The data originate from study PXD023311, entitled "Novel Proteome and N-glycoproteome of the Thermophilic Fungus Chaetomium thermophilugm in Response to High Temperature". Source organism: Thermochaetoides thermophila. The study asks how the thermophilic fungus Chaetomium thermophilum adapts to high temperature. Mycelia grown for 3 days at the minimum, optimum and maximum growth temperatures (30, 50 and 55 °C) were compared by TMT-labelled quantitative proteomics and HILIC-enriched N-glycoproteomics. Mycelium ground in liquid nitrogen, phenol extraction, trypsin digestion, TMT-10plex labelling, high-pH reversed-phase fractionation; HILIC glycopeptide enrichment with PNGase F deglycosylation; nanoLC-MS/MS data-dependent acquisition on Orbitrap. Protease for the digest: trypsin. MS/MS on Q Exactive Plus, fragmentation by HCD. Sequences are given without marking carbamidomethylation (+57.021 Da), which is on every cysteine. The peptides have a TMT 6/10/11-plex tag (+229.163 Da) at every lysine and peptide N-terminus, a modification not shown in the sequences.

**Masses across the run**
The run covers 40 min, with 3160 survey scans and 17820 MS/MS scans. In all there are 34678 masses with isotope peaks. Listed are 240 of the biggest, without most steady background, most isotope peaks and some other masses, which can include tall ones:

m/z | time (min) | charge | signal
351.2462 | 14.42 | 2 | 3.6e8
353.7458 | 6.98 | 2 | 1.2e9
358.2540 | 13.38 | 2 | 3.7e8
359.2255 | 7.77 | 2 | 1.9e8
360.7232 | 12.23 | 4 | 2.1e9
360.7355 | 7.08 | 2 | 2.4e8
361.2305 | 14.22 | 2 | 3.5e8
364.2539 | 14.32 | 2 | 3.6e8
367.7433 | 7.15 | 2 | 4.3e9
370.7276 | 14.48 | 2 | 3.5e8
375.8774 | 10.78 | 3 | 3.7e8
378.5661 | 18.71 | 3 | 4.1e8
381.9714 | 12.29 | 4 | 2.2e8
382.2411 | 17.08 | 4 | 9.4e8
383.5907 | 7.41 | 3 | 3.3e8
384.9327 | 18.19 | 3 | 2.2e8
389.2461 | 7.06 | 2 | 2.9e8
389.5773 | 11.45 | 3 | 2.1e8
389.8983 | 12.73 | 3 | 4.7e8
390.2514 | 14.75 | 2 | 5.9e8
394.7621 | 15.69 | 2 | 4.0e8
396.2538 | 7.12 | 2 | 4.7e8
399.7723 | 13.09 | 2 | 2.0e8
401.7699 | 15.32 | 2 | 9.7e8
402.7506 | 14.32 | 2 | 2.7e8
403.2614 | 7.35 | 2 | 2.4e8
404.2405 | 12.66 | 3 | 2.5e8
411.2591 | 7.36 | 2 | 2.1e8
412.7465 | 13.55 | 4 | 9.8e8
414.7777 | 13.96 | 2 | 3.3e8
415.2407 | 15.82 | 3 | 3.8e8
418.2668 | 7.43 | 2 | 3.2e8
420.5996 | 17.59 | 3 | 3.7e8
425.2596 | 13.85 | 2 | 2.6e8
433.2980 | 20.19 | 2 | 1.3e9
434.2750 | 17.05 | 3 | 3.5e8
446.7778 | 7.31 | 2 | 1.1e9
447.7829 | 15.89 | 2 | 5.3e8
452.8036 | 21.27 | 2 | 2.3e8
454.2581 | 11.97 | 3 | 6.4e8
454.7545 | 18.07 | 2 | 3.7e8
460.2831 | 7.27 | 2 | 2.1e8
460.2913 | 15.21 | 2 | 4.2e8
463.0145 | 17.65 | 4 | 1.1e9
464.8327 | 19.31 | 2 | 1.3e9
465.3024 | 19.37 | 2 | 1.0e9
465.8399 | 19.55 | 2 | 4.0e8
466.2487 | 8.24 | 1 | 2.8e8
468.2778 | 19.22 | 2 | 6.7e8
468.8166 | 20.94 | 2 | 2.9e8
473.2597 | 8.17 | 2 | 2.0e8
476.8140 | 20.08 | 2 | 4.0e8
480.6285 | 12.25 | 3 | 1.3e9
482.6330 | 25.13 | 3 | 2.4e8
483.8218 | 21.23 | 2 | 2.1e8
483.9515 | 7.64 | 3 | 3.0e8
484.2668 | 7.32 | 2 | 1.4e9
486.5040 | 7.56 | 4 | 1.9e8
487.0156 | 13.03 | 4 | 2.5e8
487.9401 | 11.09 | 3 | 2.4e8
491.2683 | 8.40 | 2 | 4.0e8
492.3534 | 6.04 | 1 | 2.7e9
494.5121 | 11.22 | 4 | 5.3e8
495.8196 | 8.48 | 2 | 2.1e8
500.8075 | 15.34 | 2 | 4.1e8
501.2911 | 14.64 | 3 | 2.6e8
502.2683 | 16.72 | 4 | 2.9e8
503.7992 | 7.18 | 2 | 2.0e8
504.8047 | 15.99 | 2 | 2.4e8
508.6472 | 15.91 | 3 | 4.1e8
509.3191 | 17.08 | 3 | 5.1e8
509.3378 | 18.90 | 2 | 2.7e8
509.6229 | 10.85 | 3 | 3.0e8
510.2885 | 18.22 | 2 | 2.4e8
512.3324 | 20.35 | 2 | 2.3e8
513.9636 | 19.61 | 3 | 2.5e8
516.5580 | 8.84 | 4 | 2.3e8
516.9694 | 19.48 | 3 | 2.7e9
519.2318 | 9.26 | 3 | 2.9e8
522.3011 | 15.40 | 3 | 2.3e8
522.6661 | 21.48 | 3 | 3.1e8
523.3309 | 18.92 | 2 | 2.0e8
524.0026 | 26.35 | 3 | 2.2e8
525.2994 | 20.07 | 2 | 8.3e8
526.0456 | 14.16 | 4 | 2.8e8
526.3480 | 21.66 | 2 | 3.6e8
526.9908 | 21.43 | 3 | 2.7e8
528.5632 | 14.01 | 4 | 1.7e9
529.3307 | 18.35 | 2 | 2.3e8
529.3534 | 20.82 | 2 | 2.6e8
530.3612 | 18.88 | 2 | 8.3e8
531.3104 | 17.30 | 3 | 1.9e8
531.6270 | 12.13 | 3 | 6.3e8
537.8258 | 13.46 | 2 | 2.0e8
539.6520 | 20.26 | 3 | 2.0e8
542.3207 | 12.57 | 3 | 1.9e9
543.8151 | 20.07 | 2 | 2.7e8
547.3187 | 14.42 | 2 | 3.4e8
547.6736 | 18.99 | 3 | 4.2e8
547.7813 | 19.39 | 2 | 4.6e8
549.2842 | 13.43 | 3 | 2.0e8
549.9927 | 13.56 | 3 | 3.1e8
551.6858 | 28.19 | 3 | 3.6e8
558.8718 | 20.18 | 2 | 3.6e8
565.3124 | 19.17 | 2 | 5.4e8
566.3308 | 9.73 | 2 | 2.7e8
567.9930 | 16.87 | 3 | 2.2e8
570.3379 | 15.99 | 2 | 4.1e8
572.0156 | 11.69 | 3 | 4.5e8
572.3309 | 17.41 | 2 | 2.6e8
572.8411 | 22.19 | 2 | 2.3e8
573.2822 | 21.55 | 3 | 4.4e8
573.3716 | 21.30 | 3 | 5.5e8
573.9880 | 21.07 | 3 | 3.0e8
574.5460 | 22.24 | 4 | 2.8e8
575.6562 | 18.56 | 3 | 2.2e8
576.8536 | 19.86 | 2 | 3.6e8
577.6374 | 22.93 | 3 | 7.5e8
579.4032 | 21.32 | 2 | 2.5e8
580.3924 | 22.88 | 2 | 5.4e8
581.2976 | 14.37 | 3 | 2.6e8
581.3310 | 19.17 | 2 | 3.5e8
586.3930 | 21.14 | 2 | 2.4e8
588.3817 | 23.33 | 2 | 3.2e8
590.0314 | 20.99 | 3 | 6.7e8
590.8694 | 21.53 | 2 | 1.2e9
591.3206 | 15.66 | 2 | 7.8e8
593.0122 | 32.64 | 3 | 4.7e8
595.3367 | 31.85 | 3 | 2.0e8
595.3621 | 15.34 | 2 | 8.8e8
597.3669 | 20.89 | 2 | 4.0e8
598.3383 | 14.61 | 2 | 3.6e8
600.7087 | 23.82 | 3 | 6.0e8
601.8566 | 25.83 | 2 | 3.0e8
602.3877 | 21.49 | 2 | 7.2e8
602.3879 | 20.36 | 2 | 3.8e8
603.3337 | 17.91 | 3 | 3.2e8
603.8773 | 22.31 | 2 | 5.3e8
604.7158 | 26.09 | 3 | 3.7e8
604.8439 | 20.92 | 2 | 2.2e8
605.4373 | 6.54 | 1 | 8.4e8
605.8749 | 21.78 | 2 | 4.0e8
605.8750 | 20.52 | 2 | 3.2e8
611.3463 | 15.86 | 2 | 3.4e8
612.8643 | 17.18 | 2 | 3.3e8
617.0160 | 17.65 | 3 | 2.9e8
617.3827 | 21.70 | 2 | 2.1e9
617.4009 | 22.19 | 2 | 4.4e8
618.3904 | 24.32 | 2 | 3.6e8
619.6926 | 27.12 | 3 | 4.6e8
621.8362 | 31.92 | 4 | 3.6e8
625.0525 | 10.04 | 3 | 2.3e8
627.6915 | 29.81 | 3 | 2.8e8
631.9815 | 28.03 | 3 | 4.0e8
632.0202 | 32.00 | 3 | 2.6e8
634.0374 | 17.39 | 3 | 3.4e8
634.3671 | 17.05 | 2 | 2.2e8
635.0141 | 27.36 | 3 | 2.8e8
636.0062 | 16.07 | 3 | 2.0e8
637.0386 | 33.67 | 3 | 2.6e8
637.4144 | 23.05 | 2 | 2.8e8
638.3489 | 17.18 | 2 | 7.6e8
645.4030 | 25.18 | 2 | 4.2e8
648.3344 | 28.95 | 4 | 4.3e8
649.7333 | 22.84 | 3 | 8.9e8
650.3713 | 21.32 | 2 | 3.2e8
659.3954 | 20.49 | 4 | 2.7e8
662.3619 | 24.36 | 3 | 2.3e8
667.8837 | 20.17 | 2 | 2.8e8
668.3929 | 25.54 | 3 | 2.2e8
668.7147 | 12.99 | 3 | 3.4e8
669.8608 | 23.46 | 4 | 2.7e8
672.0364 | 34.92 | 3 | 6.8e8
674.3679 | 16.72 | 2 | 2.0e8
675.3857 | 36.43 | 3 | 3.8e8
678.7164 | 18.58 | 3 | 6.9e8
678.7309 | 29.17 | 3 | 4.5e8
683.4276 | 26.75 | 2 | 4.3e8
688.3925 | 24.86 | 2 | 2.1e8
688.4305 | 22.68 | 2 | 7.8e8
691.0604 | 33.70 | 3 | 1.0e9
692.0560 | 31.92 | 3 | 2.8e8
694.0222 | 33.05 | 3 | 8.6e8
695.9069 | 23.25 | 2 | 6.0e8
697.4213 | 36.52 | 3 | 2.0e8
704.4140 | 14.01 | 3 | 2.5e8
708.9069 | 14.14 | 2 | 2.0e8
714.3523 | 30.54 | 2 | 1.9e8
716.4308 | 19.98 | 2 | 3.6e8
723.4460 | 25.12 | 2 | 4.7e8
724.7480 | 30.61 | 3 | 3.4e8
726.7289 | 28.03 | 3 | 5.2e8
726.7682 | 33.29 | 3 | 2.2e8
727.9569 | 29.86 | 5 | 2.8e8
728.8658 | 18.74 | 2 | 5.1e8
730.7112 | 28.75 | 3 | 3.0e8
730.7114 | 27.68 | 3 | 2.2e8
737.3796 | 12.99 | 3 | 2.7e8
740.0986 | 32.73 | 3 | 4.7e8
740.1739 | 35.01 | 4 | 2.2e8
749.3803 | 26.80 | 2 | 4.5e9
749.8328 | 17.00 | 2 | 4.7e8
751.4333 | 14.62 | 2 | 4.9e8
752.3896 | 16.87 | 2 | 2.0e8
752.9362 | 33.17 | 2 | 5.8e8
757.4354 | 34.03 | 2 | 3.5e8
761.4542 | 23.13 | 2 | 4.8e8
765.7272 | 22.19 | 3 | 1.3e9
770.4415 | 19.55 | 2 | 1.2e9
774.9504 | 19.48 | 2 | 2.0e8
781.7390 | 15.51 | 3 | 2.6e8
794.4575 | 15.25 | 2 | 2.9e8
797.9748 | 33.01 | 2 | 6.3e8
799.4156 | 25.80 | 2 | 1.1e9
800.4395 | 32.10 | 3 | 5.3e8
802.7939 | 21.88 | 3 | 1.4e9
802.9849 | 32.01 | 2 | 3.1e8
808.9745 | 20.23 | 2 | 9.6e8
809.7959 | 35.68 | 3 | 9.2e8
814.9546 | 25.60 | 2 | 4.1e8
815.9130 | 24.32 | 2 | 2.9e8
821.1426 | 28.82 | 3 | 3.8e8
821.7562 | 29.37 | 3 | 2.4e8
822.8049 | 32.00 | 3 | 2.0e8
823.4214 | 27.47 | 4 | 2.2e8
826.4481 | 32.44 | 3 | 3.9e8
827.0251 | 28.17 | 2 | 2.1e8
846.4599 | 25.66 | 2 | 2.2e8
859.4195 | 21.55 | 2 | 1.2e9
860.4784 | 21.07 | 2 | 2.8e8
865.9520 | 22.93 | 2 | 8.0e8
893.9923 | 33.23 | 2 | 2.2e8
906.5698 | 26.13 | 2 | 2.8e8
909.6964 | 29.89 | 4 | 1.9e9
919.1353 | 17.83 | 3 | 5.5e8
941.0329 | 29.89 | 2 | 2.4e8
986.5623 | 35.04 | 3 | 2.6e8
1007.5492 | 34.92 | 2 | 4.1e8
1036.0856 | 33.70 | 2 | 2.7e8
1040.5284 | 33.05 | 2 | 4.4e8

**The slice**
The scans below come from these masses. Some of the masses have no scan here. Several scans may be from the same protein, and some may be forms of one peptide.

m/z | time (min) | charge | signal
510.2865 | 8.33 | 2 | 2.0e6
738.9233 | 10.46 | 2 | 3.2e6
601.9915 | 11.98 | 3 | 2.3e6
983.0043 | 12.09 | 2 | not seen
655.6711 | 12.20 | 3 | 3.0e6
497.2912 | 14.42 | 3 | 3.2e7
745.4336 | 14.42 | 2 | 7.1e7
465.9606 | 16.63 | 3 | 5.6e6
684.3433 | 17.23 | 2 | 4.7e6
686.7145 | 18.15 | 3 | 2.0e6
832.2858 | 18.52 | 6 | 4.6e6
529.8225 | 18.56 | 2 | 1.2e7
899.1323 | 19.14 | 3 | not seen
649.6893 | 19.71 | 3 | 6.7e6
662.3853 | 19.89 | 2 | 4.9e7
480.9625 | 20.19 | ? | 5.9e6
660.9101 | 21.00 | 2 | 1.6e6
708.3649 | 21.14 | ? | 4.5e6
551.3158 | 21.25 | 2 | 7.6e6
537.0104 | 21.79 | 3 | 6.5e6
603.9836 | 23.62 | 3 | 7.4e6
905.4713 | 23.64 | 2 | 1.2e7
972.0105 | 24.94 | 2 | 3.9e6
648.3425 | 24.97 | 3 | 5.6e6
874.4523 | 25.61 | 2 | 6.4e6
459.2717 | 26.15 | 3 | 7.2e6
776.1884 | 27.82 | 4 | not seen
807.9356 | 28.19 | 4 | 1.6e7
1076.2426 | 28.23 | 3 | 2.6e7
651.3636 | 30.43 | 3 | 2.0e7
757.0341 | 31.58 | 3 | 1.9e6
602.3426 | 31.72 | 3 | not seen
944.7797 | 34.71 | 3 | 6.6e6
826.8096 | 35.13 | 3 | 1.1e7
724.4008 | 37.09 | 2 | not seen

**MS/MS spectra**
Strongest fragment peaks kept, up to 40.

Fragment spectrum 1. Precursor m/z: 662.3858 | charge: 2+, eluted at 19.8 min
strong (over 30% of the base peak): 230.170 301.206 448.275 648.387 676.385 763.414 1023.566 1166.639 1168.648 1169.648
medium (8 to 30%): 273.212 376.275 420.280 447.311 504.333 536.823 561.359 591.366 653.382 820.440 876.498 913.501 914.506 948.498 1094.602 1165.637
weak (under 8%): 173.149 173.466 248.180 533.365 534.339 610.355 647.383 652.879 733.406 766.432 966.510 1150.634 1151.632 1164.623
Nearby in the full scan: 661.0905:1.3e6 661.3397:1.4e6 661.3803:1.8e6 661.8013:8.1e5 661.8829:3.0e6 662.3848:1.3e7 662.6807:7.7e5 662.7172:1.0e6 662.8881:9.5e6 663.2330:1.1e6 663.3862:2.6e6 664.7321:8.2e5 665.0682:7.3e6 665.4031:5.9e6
Fragment annotation: y1 (376.275) | y2 (447.311) | y3 (504.333) | y4 (591.366) | y5 (648.387) | y6 (763.414) | y7 (876.498) | y8 (1023.566) | b1 (301.206) | b2 (448.275) | b3 (561.359) | b4 (676.385) | b5 (733.406) | b6 (820.440) | b8 (948.498) | a1 (273.212) | a2 (420.280) | a3 (533.365) | parent-H2O 2+ (653.382) | cleaved tag (230.170)
Interpretation: AFLDGSGAK (confidence 0.99)

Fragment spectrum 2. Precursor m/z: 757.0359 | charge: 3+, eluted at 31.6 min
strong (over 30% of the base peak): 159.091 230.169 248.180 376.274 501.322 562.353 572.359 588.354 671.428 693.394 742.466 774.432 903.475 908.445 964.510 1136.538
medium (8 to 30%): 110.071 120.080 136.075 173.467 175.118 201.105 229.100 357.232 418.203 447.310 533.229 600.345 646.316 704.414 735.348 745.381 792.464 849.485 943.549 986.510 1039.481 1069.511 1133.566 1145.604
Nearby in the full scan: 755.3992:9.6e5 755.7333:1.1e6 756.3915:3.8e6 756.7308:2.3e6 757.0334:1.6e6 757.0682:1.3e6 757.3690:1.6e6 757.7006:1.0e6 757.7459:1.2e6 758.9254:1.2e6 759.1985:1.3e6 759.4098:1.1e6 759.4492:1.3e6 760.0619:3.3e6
Fragment annotation: y1 (175.118) | y3 (418.203) | y4 (533.229) | y5 (646.316) | y6 (745.381) | y7 (908.445) | y8 (1039.481) | y9 (1136.538) | b4 (588.354) | b5 (774.432) | b6 (903.475) | b8 (1133.566) | b7-H2O (986.510) | Imm-Y (136.075) | Imm-W (159.091) | cleaved tag (230.169)
Interpretation: TSGLWETEPMYVLDQDR (confidence 0.99)

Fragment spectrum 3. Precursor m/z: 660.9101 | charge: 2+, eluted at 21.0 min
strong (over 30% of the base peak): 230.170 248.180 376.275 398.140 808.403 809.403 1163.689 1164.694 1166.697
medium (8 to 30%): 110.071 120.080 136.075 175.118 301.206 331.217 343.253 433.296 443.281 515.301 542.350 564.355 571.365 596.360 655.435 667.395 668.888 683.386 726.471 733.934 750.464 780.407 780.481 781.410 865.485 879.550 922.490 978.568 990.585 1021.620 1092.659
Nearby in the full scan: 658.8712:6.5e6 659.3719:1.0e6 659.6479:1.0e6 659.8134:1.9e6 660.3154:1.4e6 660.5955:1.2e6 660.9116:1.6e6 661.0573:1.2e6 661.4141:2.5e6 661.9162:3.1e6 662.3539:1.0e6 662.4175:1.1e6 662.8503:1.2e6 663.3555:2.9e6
Fragment annotation: y1 (376.275) | y3 (564.355) | y5 (750.464) | y6 (865.485) | y7 (978.568) | b1 (343.253) | b3 (571.365) | cleaved tag (230.170)
Interpretation: LIN[Deamidated]SVTSK (confidence 0.99)

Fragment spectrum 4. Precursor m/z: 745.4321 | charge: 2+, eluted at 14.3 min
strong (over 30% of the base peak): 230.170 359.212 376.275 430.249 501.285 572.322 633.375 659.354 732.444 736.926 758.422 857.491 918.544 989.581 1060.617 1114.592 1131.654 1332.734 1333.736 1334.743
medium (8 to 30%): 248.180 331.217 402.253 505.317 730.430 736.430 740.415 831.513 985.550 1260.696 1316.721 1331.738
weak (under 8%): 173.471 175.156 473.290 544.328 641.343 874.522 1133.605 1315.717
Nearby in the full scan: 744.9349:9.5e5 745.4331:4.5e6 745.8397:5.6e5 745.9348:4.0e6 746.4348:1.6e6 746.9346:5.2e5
Fragment annotation: y1 (376.275) | y2 (505.317) | y3 (633.375) | y4 (732.444) | y5 (831.513) | y6 (918.544) | y7 (989.581) | y8 (1060.617) | y9 (1131.654) | b1 (359.212) | b2 (430.249) | b3 (501.285) | b4 (572.322) | b5 (659.354) | b6 (758.422) | b7 (857.491) | b8 (985.550) | b9 (1114.592) | b5-H2O (641.343) | b6-H2O (740.415) | a1 (331.217) | a2 (402.253) | a3 (473.290) | a4 (544.328) | a6 (730.430) | parent-H2O 2+ (736.430) | parent-NH3 2+ (736.926) | cleaved tag (230.170)
Interpretation: EAAASVVQEK (confidence 0.99)

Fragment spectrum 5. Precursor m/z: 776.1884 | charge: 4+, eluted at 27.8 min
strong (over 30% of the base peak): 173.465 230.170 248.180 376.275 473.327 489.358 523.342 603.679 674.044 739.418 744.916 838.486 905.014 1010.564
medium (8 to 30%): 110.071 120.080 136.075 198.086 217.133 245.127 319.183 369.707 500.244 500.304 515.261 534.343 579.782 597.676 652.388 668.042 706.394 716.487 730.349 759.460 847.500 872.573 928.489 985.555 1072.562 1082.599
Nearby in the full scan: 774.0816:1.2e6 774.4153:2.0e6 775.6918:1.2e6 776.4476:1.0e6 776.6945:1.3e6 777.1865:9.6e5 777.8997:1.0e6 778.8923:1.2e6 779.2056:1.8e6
Fragment annotation: y1 (376.275) | y2 (523.342) | y3 (652.388) | y4 (739.418) | y5 (838.486) | y6 (985.555) | y7 (1082.599) | b3 (500.304) | b4 2+ (319.183) | b5 2+ (369.707) | b12 2+ (847.500) | b13 2+ (905.014) | b13 3+ (603.679) | b15 2+ (1010.564) | b15 3+ (674.044) | b16 3+ (706.394) | PF-CO internal (217.133) | PF internal (245.127) | Imm-H (110.071) | Imm-F (120.080) | cleaved tag (230.170)
Interpretation: GVNHTLSGLKLDDPNPFVSEFK (confidence 0.99)

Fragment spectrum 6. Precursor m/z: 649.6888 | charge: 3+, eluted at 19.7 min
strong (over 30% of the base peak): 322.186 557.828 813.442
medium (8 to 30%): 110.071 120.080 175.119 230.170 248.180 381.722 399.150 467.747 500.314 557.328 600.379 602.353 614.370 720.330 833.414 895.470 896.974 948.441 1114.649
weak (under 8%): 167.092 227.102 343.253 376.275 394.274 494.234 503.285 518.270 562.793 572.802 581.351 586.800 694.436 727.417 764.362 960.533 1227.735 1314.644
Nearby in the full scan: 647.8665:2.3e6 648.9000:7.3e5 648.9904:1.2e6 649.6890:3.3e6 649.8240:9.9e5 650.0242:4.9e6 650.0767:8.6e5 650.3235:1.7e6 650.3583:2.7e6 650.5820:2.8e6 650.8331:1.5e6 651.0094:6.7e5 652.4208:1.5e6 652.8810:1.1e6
Fragment annotation: y1 (175.119) | y2 (322.186) | y4 (494.234) | y6 (720.330) | y7 (833.414) | y8 (948.441) | b1 (343.253) | b3 2+ (394.274) | b5 2+ (500.314) | b6 (1114.649) | b6 2+ (557.828) | b7 (1227.735) | b7 2+ (614.370) | b9 2+ (727.417) | b11 2+ (813.442) | PE internal (227.102) | PEGD internal (399.150) | Imm-F (120.080) | cleaved tag (230.170)
Interpretation: LKSPDDIPEGDFR (confidence 0.99)

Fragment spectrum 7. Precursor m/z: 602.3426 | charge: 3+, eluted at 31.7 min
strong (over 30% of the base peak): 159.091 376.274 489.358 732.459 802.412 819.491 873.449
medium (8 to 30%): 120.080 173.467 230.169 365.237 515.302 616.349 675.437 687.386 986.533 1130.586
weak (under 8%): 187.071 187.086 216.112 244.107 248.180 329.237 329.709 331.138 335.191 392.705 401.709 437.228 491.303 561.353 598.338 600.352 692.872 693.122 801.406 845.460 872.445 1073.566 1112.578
Fragment annotation: y1 (376.274) | y2 (489.358) | y3 (675.437) | y4 (732.459) | y5 (819.491) | b1 (329.237) | b3 (515.302) | b4 (616.349) | b5 (687.386) | b6 (802.412) | b7 (873.449) | b8 (986.533) | b9 (1073.566) | b10 (1130.586) | y3-NH3 2+ (329.709) | b4-H2O (598.338) | b10-H2O (1112.578) | a7 (845.460) | GE internal (187.071) | GW-CO internal (216.112) | GW internal (244.107) | SGW internal (331.138) | Imm-W (159.091) | cleaved tag (230.169)
Interpretation: VGETADAISGWLK (confidence 0.99)

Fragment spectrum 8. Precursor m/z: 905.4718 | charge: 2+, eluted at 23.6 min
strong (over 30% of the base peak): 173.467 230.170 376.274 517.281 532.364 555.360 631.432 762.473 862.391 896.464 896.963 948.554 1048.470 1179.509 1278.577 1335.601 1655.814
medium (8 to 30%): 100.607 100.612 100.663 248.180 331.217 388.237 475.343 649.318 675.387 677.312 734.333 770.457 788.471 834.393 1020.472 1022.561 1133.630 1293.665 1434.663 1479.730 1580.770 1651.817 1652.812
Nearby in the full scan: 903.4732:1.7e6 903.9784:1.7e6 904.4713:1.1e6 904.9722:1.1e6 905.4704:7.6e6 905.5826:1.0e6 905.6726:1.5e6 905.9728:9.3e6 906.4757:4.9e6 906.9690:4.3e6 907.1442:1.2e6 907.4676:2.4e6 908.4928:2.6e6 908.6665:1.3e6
Fragment annotation: y1 (376.274) | y2 (475.343) | y3 (532.364) | y4 (631.432) | y5 (762.473) | y6 (948.554) | y8 (1133.630) | y9 (1293.665) | y11 (1479.730) | b1 (331.217) | b2 (388.237) | b3 (517.281) | b4 (677.312) | b5 (734.333) | b6 (862.391) | b7 (1048.470) | b8 (1179.509) | b9 (1278.577) | b10 (1335.601) | b11 (1434.663) | a4 (649.318) | a6 (834.393) | a7 (1020.472) | parent-H2O 2+ (896.464) | parent-NH3 2+ (896.963) | cleaved tag (230.170)
Interpretation: TGECGQWMVGVK (confidence 0.99)
Probable co-eluting peptide: SASLSLPPGTDPAVIR, 2+, precursor 905.52. Ions: y5 (555.360) | b5 (675.387) | b6 (788.471) | y10 (1022.561)

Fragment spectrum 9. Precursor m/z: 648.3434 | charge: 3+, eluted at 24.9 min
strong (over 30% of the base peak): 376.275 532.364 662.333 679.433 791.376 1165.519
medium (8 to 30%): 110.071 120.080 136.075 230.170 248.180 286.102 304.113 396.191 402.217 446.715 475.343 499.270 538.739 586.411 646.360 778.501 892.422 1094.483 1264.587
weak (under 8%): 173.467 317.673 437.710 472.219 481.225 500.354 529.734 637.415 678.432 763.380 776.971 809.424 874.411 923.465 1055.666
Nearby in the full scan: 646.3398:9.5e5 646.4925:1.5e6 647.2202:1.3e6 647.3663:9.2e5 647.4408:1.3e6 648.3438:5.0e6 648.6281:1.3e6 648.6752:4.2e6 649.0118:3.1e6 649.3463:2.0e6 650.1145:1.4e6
Fragment annotation: y1 (376.275) | y2 (475.343) | y3 (532.364) | y4 (679.433) | y5 (778.501) | b2 (402.217) | b3 (499.270) | b4 (662.333) | b5 (791.376) | b6 (892.422) | b8 (1094.483) | b9 (1165.519) | b10 (1264.587) | b6-H2O (874.411) | a5 (763.380) | TSD-H2O internal (286.102) | TSD internal (304.113) | Imm-F (120.080) | Imm-Y (136.075) | cleaved tag (230.170)
Interpretation: GDPYETSDAVFGVK (confidence 0.99)

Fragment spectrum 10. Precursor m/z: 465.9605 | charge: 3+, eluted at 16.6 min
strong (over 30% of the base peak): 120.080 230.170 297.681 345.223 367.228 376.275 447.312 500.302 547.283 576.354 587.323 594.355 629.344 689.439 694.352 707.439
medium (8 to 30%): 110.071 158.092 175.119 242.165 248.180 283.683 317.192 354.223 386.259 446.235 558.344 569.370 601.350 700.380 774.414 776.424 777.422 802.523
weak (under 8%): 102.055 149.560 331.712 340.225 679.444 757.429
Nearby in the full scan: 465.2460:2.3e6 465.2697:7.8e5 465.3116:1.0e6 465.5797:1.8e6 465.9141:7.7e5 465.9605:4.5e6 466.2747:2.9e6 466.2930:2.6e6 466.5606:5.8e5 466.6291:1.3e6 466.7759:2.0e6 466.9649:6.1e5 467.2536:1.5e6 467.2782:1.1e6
Fragment annotation: y1 (376.275) | y2 (447.312) | y3 (576.354) | y4 (689.439) | y4 2+ (345.223) | y5 (802.523) | b1 (367.228) | b3 (594.355) | b3 2+ (297.681) | b4 (707.439) | b4 2+ (354.223) | y3-H2O (558.344) | a4 (679.444) | Imm-E (102.055) | Imm-H (110.071) | cleaved tag (230.170)
Interpretation: HVQLLEAK (confidence 0.99)

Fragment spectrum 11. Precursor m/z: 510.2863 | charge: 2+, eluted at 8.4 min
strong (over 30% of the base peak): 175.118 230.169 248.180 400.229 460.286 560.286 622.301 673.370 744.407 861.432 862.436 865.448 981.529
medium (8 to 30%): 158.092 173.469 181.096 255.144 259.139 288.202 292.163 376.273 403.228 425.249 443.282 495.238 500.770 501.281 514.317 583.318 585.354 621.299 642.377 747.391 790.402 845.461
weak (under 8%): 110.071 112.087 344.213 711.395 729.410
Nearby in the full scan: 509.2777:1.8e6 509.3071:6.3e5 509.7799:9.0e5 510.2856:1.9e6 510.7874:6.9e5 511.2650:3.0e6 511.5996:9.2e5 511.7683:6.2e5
Fragment annotation: y1 (175.118) | y4 (460.286) | b3 (560.286) | b4 (673.370) | b5 (744.407) | b6 (845.461) | y1-NH3 (158.092) | y2-NH3 (259.139) | parent-H2O 2+ (501.281) | Imm-R-NH3 (112.087) | cleaved tag (230.169)
Interpretation: SQDLATR (confidence 0.95)

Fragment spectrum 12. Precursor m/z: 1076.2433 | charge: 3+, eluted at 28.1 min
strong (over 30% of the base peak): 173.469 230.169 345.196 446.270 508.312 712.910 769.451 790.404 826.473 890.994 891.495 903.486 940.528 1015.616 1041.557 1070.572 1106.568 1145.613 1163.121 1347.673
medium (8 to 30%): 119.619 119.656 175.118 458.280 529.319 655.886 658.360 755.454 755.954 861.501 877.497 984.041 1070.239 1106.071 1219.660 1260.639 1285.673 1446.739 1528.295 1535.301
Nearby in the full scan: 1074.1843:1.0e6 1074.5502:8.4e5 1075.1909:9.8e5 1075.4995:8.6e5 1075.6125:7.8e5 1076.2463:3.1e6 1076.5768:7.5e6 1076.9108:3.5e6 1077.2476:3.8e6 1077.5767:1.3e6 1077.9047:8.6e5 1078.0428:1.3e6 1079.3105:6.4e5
Fragment annotation: y1 (175.118) | y4 (446.270) | y7 (790.404) | y8 (903.486) | y10 (1145.613) | y11 (1260.639) | y12 (1347.673) | y13 (1446.739) | b1 (345.196) | b2 (458.280) | b3 (529.319) | b4 (658.360) | b5 (1015.616) | b5 2+ (508.312) | b8 2+ (655.886) | b9 2+ (712.910) | b10 2+ (769.451) | b11 2+ (826.473) | b12 2+ (890.994) | b13 2+ (940.528) | b14 2+ (984.041) | b15 2+ (1041.557) | b16 2+ (1106.071) | parent-H2O 3+ (1070.239) | parent-NH3 3+ (1070.572) | cleaved tag (230.169) | b12 2+ iso1 (891.495)
Interpretation: DLAEKPPTNINEVSDELISQEGLTR (confidence 0.99)

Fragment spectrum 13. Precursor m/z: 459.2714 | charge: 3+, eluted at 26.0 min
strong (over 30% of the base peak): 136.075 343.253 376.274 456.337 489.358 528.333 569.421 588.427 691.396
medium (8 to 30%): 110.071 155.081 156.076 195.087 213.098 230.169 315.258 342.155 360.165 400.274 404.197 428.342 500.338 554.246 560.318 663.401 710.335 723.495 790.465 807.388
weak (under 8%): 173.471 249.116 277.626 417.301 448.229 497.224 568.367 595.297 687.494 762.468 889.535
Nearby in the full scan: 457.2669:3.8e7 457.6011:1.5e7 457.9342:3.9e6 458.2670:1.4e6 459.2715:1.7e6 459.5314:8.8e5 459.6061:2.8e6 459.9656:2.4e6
Fragment annotation: y1 (156.076) | y2 (213.098) | y3 (360.165) | y4 (497.224) | y4 2+ (249.116) | y5 (554.246) | y5 2+ (277.626) | y7 (710.335) | y8 (807.388) | y8 2+ (404.197) | b1 (343.253) | b2 (456.337) | b3 (569.421) | b5 (723.495) | y2-H2O (195.087) | y3-H2O (342.155) | a1 (315.258) | a2 (428.342) | PG internal (155.081) | PGVGH internal (448.229) | PGVGHF internal (595.297) | Imm-H (110.071) | cleaved tag (230.169)
Interpretation: LILPGVGHFGH (confidence 0.99)

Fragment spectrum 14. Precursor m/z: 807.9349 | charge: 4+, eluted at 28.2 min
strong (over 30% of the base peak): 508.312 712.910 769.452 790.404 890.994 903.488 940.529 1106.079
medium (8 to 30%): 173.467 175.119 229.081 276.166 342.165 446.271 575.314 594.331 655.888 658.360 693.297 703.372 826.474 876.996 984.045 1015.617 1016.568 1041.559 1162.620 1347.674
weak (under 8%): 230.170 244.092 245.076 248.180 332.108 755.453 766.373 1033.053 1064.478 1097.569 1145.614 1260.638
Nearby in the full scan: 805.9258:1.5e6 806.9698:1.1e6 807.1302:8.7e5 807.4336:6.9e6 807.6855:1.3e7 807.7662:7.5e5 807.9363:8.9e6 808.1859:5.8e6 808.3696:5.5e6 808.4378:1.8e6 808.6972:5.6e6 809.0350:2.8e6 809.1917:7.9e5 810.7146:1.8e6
Fragment annotation: y1 (175.119) | y2 (276.166) | y4 (446.271) | y5 (575.314) | y6 (703.372) | y7 (790.404) | y8 (903.488) | y9 (1016.568) | y10 (1145.614) | y11 (1260.638) | y12 (1347.674) | b4 (658.360) | b5 (1015.617) | b5 2+ (508.312) | b8 2+ (655.888) | b9 2+ (712.910) | b10 2+ (769.452) | b11 2+ (826.474) | b12 2+ (890.994) | b13 2+ (940.529) | b14 2+ (984.045) | b15 2+ (1041.559) | b16 2+ (1106.079) | b17 2+ (1162.620) | b15-NH3 2+ (1033.053) | b16-NH3 2+ (1097.569) | NE internal (244.092) | DE internal (245.076) | SDE internal (332.108) | cleaved tag (230.170)
Interpretation: DLAEKPPTNINEVSDELISQEGLTR via the M+2 peak (confidence 0.99)

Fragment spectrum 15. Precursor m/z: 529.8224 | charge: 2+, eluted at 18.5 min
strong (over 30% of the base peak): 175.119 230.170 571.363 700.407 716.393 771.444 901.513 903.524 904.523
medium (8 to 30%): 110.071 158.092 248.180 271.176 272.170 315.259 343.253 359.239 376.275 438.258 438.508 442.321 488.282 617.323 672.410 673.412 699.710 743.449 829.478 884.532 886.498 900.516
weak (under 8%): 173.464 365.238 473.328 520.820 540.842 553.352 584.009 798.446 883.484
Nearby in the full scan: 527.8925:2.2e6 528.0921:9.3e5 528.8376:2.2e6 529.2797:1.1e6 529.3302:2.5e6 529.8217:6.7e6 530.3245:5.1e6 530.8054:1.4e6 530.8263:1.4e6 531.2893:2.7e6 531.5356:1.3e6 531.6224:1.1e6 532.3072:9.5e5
Fragment annotation: y1 (175.119) | y3 (359.239) | y4 (488.282) | y5 (617.323) | y6 (716.393) | b1 (343.253) | b2 (442.321) | b3 (571.363) | b4 (700.407) | b5 (771.444) | b6 (884.532) | y1-NH3 (158.092) | y2-NH3 (271.176) | b3-H2O (553.352) | a1 (315.259) | a4 (672.410) | a5 (743.449) | parent-H2O 2+ (520.820) | cleaved tag (230.170)
Interpretation: LVEEAIR (confidence 0.99)

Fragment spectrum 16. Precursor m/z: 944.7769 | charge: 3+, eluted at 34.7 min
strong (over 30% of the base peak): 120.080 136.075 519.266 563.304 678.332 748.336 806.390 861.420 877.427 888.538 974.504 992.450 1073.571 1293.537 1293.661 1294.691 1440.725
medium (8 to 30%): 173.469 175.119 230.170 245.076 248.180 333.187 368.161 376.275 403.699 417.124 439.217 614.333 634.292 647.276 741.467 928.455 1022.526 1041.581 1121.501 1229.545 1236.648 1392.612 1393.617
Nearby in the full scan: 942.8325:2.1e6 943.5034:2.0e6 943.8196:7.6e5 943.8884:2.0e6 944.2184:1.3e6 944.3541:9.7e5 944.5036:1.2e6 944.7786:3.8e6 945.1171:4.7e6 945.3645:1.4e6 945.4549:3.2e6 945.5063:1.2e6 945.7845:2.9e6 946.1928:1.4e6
Fragment annotation: y1 (175.119) | y3 (333.187) | y4 (519.266) | y5 (634.292) | y6 (748.336) | y7 (861.420) | y8 (974.504) | y9 (1073.571) | y11 (1293.661) | y12 (1440.725) | b3 (563.304) | b4 (678.332) | b5 (806.390) | b6 (877.427) | b7 (992.450) | b8 (1121.501) | b10 (1293.537) | b11 (1392.612) | b4-CH4SO (614.333) | b7-CH4SO (928.455) | b10-CH4SO (1229.545) | DE internal (245.076) | FGY internal (368.161) | DEDG internal (417.124) | Imm-F (120.080) | Imm-Y (136.075) | cleaved tag (230.170) | b11 iso1 (1393.617)
Interpretation: M[Oxidation]SVDQADEDGVFGYVLLNDWSAR (confidence 0.99)

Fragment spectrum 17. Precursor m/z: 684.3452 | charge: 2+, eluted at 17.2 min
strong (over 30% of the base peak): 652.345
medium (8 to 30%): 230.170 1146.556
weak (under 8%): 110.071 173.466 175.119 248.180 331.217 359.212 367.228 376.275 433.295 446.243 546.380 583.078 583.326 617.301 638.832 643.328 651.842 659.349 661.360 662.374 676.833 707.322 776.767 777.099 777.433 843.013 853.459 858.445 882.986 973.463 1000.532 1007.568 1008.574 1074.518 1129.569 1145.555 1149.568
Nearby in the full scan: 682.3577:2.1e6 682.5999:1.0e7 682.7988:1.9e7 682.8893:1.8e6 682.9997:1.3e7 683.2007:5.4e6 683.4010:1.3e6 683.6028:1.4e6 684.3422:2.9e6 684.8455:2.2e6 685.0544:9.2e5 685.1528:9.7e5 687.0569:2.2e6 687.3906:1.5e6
Fragment annotation: y1 (175.119) | y5 (661.360) | b1 (331.217) | b2 (446.243) | b5 (707.322) | y8-CH4SO (858.445) | b7-CH4SO (853.459) | b8-CH4SO (1000.532) | b9-CH4SO (1129.569) | parent-CH4SO 2+ (652.345) | cleaved tag (230.170)
Interpretation: TDGGM[Oxidation]PLFER (confidence 0.90)

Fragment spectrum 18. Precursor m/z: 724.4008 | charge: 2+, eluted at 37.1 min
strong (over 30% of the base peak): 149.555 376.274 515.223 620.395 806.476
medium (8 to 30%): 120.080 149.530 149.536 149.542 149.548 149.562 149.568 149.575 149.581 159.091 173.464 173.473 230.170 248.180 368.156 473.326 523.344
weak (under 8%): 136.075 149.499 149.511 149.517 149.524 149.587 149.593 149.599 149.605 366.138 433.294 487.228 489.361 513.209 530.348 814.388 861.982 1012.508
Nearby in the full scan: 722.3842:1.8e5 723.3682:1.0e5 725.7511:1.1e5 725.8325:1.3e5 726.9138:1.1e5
Fragment annotation: none
Interpretation: not identified

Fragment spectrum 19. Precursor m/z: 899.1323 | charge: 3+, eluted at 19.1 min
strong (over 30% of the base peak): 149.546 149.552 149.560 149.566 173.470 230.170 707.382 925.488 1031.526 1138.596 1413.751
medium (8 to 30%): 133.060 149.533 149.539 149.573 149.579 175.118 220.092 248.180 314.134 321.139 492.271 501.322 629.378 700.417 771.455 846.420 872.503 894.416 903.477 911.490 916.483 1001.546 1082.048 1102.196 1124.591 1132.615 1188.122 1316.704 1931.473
Fragment annotation: y1 (133.060) | y2 (220.092) | y3 (321.139) | y8 (846.420) | b3 (501.322) | b4 (629.378) | b5 (700.417) | b6 (771.455) | b7 (872.503) | b8 (1001.546) | b13 2+ (925.488) | b15 2+ (1031.526) | b16 2+ (1082.048) | b17 2+ (1138.596) | b18 2+ (1188.122) | b13-H2O 2+ (916.483) | PDT internal (314.134) | cleaved tag (230.170)
Interpretation: TAVQAATECTETKPDTLVTSN (confidence 0.99)

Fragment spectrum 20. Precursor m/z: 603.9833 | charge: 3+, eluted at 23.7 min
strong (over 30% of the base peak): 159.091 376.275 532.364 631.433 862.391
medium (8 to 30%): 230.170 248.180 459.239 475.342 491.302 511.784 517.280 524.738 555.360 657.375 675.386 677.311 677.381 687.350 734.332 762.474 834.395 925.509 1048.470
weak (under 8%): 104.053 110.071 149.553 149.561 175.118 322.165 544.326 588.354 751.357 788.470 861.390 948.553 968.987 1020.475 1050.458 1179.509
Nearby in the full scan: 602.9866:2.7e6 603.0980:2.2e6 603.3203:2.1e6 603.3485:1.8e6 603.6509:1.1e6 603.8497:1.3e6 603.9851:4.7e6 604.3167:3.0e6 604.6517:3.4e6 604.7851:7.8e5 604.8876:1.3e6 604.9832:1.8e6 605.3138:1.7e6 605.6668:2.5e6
The same neutral mass as scan 8, at another charge and at about the same time. Recurring here: scan 8's b7, b8, y1, y2, y3, y4, y5 and y6.
Fragment annotation: y1 (376.275) | y2 (475.342) | y3 (532.364) | y4 (631.433) | y5 (762.474) | y6 (948.553) | b3 (517.280) | b4 (677.311) | b5 (734.332) | b6 (862.391) | b7 (1048.470) | b8 (1179.509) | a6 (834.395) | a7 (1020.475) | Imm-M (104.053) | Imm-W (159.091) | cleaved tag (230.170)
Interpretation: TGECGQWMVGVK (confidence 0.99)

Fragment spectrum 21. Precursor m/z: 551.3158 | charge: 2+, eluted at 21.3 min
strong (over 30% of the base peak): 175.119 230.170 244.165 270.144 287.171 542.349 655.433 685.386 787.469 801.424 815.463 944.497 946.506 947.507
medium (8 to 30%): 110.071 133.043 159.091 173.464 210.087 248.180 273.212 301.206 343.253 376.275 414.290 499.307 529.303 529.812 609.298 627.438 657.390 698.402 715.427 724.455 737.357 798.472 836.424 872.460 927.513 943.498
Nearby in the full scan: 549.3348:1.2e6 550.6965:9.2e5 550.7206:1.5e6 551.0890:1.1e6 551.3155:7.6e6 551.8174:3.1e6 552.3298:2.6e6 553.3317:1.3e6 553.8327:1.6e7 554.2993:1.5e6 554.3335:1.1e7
Fragment annotation: y1 (175.119) | y6 (801.424) | b1 (301.206) | b3 (499.307) | b4 (685.386) | b5 (798.472) | b6 (927.513) | a1 (273.212) | a4 (657.390) | Imm-W (159.091) | cleaved tag (230.170)
Interpretation: APTWLER (confidence 0.95)

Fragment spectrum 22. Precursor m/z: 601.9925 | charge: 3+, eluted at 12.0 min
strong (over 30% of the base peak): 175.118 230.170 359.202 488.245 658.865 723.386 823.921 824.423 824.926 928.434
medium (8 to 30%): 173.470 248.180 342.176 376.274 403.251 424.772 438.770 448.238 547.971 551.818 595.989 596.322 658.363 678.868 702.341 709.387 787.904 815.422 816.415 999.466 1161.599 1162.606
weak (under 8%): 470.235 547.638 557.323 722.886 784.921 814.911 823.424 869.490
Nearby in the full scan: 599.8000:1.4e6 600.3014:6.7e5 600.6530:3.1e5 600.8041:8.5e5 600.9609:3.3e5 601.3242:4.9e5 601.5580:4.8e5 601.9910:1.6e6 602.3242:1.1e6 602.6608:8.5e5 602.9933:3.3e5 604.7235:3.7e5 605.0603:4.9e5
Fragment annotation: y1 (175.118) | y3 (359.202) | y4 (488.245) | y6 (702.341) | y8 (928.434) | y9 (999.466) | y10 2+ (678.868) | b1 (448.238) | b2 2+ (403.251) | b3 2+ (438.770) | b5 2+ (551.818) | b7 2+ (658.865) | b8 2+ (723.386) | b10 2+ (815.422) | y3-NH3 (342.176) | y4-H2O (470.235) | parent-H2O 3+ (595.989) | cleaved tag (230.170) | parent-H2O 3+ iso1 (596.322)
Interpretation: W[Dioxidation]KAPEVDEPSR (confidence 0.90)

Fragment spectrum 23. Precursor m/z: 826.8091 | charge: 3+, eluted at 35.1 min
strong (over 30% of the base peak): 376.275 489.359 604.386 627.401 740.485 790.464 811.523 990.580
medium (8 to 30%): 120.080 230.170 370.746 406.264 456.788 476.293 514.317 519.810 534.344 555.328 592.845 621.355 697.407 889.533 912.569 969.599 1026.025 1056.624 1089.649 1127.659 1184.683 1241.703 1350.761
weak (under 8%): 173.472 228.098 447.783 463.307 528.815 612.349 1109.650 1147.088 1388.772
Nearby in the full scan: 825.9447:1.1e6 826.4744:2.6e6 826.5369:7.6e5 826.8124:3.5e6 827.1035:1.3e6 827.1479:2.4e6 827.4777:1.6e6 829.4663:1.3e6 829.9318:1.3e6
Fragment annotation: y1 (376.275) | y2 (489.359) | y3 (604.386) | y4 (790.464) | y5 (889.533) | y6 (990.580) | y7 (1089.649) | y10 (1350.761) | b3 (514.317) | b4 (627.401) | b5 (740.485) | b6 (811.523) | b7 (912.569) | b8 (969.599) | b9 (1056.624) | b10 (1127.659) | b11 (1184.683) | b12 (1241.703) | b13 (1388.772) | b10-H2O (1109.650) | Imm-F (120.080) | cleaved tag (230.170)
Interpretation: VANILATGSAGGFVTVWDLK via the M+1 peak (confidence 0.99)

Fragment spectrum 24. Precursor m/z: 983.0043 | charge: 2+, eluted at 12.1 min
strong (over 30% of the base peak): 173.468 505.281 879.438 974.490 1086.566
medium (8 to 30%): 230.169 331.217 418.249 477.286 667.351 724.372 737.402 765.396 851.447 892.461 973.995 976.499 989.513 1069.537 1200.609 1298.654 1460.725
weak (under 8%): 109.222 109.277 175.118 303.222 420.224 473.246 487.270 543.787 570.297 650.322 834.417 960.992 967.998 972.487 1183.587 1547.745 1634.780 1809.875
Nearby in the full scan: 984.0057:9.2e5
Fragment annotation: y1 (175.118) | y4 (473.246) | y5 (570.297) | y6 (667.351) | y7 (724.372) | y9 (892.461) | y10 (989.513) | y11 (1086.566) | y11 2+ (543.787) | y12 (1200.609) | y14 (1460.725) | y15 (1547.745) | y16 (1634.780) | b1 (331.217) | b2 (418.249) | b3 (505.281) | b5 (765.396) | b6 (879.438) | b7 (976.499) | b11 (1298.654) | y6-NH3 (650.322) | y10-NH3 (972.487) | y11-NH3 (1069.537) | y12-NH3 (1183.587) | b3-H2O (487.270) | a1 (303.222) | a3 (477.286) | a5 (737.402) | a6 (851.447) | parent-H2O 2+ (973.995) | parent-NH3 2+ (974.490) | PPPAG internal (420.224) | cleaved tag (230.169)
Interpretation: TSSPYNPPPAGPPPSNR (confidence 0.99)

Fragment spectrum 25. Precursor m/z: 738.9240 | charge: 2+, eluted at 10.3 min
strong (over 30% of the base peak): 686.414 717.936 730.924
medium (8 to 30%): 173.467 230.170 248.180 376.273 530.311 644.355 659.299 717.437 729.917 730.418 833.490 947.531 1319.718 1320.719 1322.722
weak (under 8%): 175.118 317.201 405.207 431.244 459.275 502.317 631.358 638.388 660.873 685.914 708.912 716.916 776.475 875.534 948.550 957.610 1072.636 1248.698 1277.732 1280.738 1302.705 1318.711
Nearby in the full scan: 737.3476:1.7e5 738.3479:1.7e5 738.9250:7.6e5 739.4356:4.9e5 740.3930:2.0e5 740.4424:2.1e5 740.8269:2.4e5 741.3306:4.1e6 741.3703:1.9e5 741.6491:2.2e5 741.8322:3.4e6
Fragment annotation: y1 (376.273) | y6 (833.490) | y7 (947.531) | b1 (317.201) | b2 (431.244) | b3 (530.311) | b4 (644.355) | a3 (502.317) | parent-H2O 2+ (729.917) | cleaved tag (230.170)
Interpretation: SNVNPTGTTK (confidence 0.99)

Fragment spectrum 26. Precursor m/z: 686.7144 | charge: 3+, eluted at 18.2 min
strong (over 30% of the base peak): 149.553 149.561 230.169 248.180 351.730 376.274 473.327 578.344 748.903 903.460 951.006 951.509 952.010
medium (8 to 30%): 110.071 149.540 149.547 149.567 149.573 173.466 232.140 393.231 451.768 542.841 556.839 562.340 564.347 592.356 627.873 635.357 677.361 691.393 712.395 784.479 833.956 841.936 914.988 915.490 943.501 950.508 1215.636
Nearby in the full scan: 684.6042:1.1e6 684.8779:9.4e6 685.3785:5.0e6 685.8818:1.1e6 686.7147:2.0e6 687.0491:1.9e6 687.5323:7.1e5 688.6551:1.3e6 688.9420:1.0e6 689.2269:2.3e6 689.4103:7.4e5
Fragment annotation: y1 (376.274) | y3 (562.340) | y4 (677.361) | y6 (903.460) | y8 2+ (712.395) | b1 (393.231) | b3 (635.357) | b5 2+ (578.344) | b7 2+ (691.393) | b8 2+ (748.903) | b10 2+ (841.936) | cleaved tag (230.169)
Interpretation: YLEKYPEDADK (confidence 0.99)

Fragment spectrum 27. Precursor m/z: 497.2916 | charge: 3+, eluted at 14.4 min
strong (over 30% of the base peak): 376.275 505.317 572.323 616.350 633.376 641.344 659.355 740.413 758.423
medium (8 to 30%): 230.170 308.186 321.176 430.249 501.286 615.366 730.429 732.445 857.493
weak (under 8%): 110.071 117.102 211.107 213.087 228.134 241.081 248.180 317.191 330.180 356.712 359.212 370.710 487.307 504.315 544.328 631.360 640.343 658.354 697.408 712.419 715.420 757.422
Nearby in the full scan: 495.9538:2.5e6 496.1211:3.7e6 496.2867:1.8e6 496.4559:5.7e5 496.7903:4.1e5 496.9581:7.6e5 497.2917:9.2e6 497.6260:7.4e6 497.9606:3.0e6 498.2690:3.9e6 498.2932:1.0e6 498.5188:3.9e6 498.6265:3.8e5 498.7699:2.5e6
Same neutral mass as scan 4, at another charge and at about the same time. Shared peaks include that scan's b4, b5, b6, b7, y1, y2, y3 and y4.
Fragment annotation: y1 (376.275) | y2 (505.317) | y3 (633.376) | y3 2+ (317.191) | y4 (732.445) | b1 (359.212) | b2 (430.249) | b3 (501.286) | b4 (572.323) | b5 (659.355) | b6 (758.423) | b7 (857.493) | y2-H2O (487.307) | y3-H2O (615.366) | y3-NH3 (616.350) | y3-H2O 2+ (308.186) | y4-NH3 (715.420) | b5-H2O (641.344) | b6-H2O (740.413) | a4 (544.328) | a5 (631.360) | a6 (730.429) | VQ internal (228.134) | cleaved tag (230.170)
Interpretation: EAAASVVQEK (confidence 0.99)

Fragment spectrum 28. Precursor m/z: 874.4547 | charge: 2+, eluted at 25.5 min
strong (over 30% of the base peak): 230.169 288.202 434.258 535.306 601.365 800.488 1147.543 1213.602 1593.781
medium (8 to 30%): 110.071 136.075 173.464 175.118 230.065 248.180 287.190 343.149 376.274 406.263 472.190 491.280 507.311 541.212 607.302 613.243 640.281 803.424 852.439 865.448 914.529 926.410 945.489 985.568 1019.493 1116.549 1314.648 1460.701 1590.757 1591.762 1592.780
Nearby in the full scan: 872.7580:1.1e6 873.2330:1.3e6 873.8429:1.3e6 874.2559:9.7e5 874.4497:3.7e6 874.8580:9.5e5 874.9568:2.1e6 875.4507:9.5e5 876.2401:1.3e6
Fragment annotation: none
Interpretation: no confident match

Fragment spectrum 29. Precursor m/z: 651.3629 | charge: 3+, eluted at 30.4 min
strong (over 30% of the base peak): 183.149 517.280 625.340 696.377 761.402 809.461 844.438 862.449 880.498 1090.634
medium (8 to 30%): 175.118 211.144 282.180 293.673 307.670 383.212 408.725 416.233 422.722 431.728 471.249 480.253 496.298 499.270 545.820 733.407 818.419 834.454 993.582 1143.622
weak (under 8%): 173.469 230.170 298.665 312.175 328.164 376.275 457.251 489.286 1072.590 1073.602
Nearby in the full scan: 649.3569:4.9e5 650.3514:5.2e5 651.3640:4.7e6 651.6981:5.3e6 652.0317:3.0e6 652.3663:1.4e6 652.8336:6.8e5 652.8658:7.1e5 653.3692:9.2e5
Fragment annotation: y1 (175.118) | y2 (312.175) | y3 (383.212) | y4 (496.298) | y5 (625.340) | y6 (696.377) | y7 (809.461) | y8 (880.498) | y9 (993.582) | y10 (1090.634) | y10 2+ (545.820) | b2 (416.233) | b3 (517.280) | b5 (761.402) | b6 (862.449) | b8 (1072.590) | b9 (1143.622) | y10-NH3 (1073.602) | b3-H2O (499.270) | b6-H2O (844.438) | a3 (489.286) | a5 (733.407) | a6 (834.454) | PL-CO internal (183.149) | PL internal (211.144) | PLA internal (282.180) | cleaved tag (230.170)
Interpretation: GETPFTPLALAELAHR (confidence 0.99)

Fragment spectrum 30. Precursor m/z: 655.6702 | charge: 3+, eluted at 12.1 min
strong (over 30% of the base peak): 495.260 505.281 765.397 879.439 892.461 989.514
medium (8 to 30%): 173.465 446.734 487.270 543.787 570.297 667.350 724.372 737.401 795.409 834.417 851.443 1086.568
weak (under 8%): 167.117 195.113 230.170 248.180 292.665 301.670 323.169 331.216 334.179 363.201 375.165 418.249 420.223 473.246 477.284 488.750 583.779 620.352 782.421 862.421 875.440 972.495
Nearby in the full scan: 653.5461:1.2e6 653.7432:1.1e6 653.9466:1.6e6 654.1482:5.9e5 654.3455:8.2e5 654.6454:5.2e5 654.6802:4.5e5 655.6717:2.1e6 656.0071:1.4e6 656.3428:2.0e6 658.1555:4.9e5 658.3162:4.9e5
The same neutral mass as scan 24, in a different charge state and at about the same time. The peaks in common include scan 24's y4, y5, y6, y7, y9, y10, y11 and y11 2+.
Fragment annotation: y4 (473.246) | y5 (570.297) | y6 (667.350) | y6 2+ (334.179) | y7 (724.372) | y8 (795.409) | y9 (892.461) | y9 2+ (446.734) | y10 (989.514) | y10 2+ (495.260) | y11 (1086.568) | y11 2+ (543.787) | b1 (331.216) | b2 (418.249) | b3 (505.281) | b5 (765.397) | b6 (879.439) | y9-NH3 (875.440) | y10-NH3 (972.495) | b3-H2O (487.270) | b6-NH3 (862.421) | a3 (477.284) | a5 (737.401) | a6 (851.443) | PP-CO internal (167.117) | PP internal (195.113) | PPAG internal (323.169) | PPPA internal (363.201) | PYN internal (375.165) | PPPAG internal (420.223) | cleaved tag (230.170)
Interpretation: TSSPYNPPPAGPPPSNR (confidence 0.99)

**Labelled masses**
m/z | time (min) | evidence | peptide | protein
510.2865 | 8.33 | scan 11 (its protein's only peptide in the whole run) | SQDLATR | Kinetochore protein Sos7 coiled-coil domain-containing protein (G0S0Z7) (rests on one peptide)
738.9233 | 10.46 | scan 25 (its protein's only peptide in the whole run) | SNVNPTGTTK | glycogenin glucosyltransferase (G0S7J4) (rests on one peptide)
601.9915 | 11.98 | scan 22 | W[Dioxidation]KAPEVDEPSR | MICOS complex subunit MIC60 (G0SHY5)
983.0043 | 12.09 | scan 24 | TSSPYNPPPAGPPPSNR | Protein transport protein SEC31 (G0RZE3)
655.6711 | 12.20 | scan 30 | TSSPYNPPPAGPPPSNR | Protein transport protein SEC31 (G0RZE3)
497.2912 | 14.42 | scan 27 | EAAASVVQEK | MICOS complex subunit MIC60 (G0SHY5)
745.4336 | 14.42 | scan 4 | EAAASVVQEK | MICOS complex subunit MIC60 (G0SHY5)
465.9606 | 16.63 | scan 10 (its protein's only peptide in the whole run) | HVQLLEAK | DUF3835 domain-containing protein (G0SF46) (rests on one peptide)
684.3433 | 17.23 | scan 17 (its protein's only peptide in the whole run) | TDGGM[Oxidation]PLFER | Uncharacterized protein (G0SI16) (rests on one peptide)
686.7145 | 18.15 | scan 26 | YLEKYPEDADK | NADP-dependent oxidoreductase domain-containing protein (G0SGN7)
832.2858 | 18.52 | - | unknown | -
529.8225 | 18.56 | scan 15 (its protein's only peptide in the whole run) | LVEEAIR | Ankyrin repeat-containing protein (G0S6G3) (rests on one peptide)
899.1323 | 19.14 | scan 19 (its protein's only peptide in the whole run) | TAVQAATECTETKPDTLVTSN | Putative GDP-GTP exchange factor (G0S0X0) (rests on one peptide)
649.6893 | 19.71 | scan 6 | LKSPDDIPEGDFR | NADP-dependent oxidoreductase domain-containing protein (G0SGN7)
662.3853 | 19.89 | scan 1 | AFLDGSGAK | Imidazole glycerol phosphate synthase hisHF (G0S9Y8)
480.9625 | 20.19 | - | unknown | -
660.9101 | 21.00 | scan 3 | LIN[Deamidated]SVTSK | Protein transport protein SEC31 (G0RZE3)
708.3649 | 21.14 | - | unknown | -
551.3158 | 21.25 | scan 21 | APTWLER | Protein transport protein SEC31 (G0RZE3)
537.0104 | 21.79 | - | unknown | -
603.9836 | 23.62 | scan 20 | TGECGQWMVGVK | Protein transport protein SEC31 (G0RZE3)
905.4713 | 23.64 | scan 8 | TGECGQWMVGVK | Protein transport protein SEC31 (G0RZE3)
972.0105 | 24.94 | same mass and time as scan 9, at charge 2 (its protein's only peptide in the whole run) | GDPYETSDAVFGVK | Dioxygenase-like protein (G0S117) (rests on one peptide)
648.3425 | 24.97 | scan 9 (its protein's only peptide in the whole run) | GDPYETSDAVFGVK | Dioxygenase-like protein (G0S117) (rests on one peptide)
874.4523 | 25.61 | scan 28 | unknown | -
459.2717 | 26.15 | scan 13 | LILPGVGHFGH | Imidazole glycerol phosphate synthase hisHF (G0S9Y8)
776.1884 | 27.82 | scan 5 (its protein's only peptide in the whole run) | GVNHTLSGLKLDDPNPFVSEFK | Alternative oxidase (G0S4L5) (rests on one peptide)
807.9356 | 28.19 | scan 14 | DLAEKPPTNINEVSDELISQEGLTR via the M+2 peak | Imidazole glycerol phosphate synthase hisHF (G0S9Y8)
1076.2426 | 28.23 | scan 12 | DLAEKPPTNINEVSDELISQEGLTR | Imidazole glycerol phosphate synthase hisHF (G0S9Y8)
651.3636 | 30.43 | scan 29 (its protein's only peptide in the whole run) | GETPFTPLALAELAHR | Succinate-semialdehyde dehydrogenase (G0SHV5) (rests on one peptide)
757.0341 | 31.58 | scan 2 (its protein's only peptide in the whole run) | TSGLWETEPMYVLDQDR | Folic acid synthesis protein FOL1 (G0S8M7) (rests on one peptide)
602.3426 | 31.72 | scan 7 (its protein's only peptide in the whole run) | VGETADAISGWLK | AB hydrolase-1 domain-containing protein (G0RXU9) (rests on one peptide)
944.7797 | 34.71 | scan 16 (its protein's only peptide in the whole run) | M[Oxidation]SVDQADEDGVFGYVLLNDWSAR | Fumarylacetoacetase (G0S971) (rests on one peptide)
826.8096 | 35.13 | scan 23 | VANILATGSAGGFVTVWDLK via the M+1 peak | Protein transport protein SEC31 (G0RZE3)
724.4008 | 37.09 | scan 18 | unknown | -

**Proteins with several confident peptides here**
- Scans 1, 12, 13 and 14: 3 peptides of Imidazole glycerol phosphate synthase hisHF (CTHT_0040360, G0S9Y8, Chaetomium thermophilum). These scans cover residues 43-53 and 203-236 of its 552 residues.
- Scans 3, 8, 20, 21, 23, 24 and 30: 5 peptides of Protein transport protein SEC31 (CTHT_0002660, G0RZE3, Chaetomium thermophilum). These scans cover residues 176-195, 365-371, 608-615, 1020-1036 and 1214-1225 of its 1235 residues.
- Scans 4, 22 and 27: 2 peptides of MICOS complex subunit MIC60 (CTHT_0073820, G0SHY5, Chaetomium thermophilum). These scans cover residues 247-256 and 297-307 of its 693 residues.
- Scans 6 and 26: 2 peptides of NADP-dependent oxidoreductase domain-containing protein (CTHT_0067010, G0SGN7, Chaetomium thermophilum). These scans cover residues 67-77 and 214-226 of its 333 residues.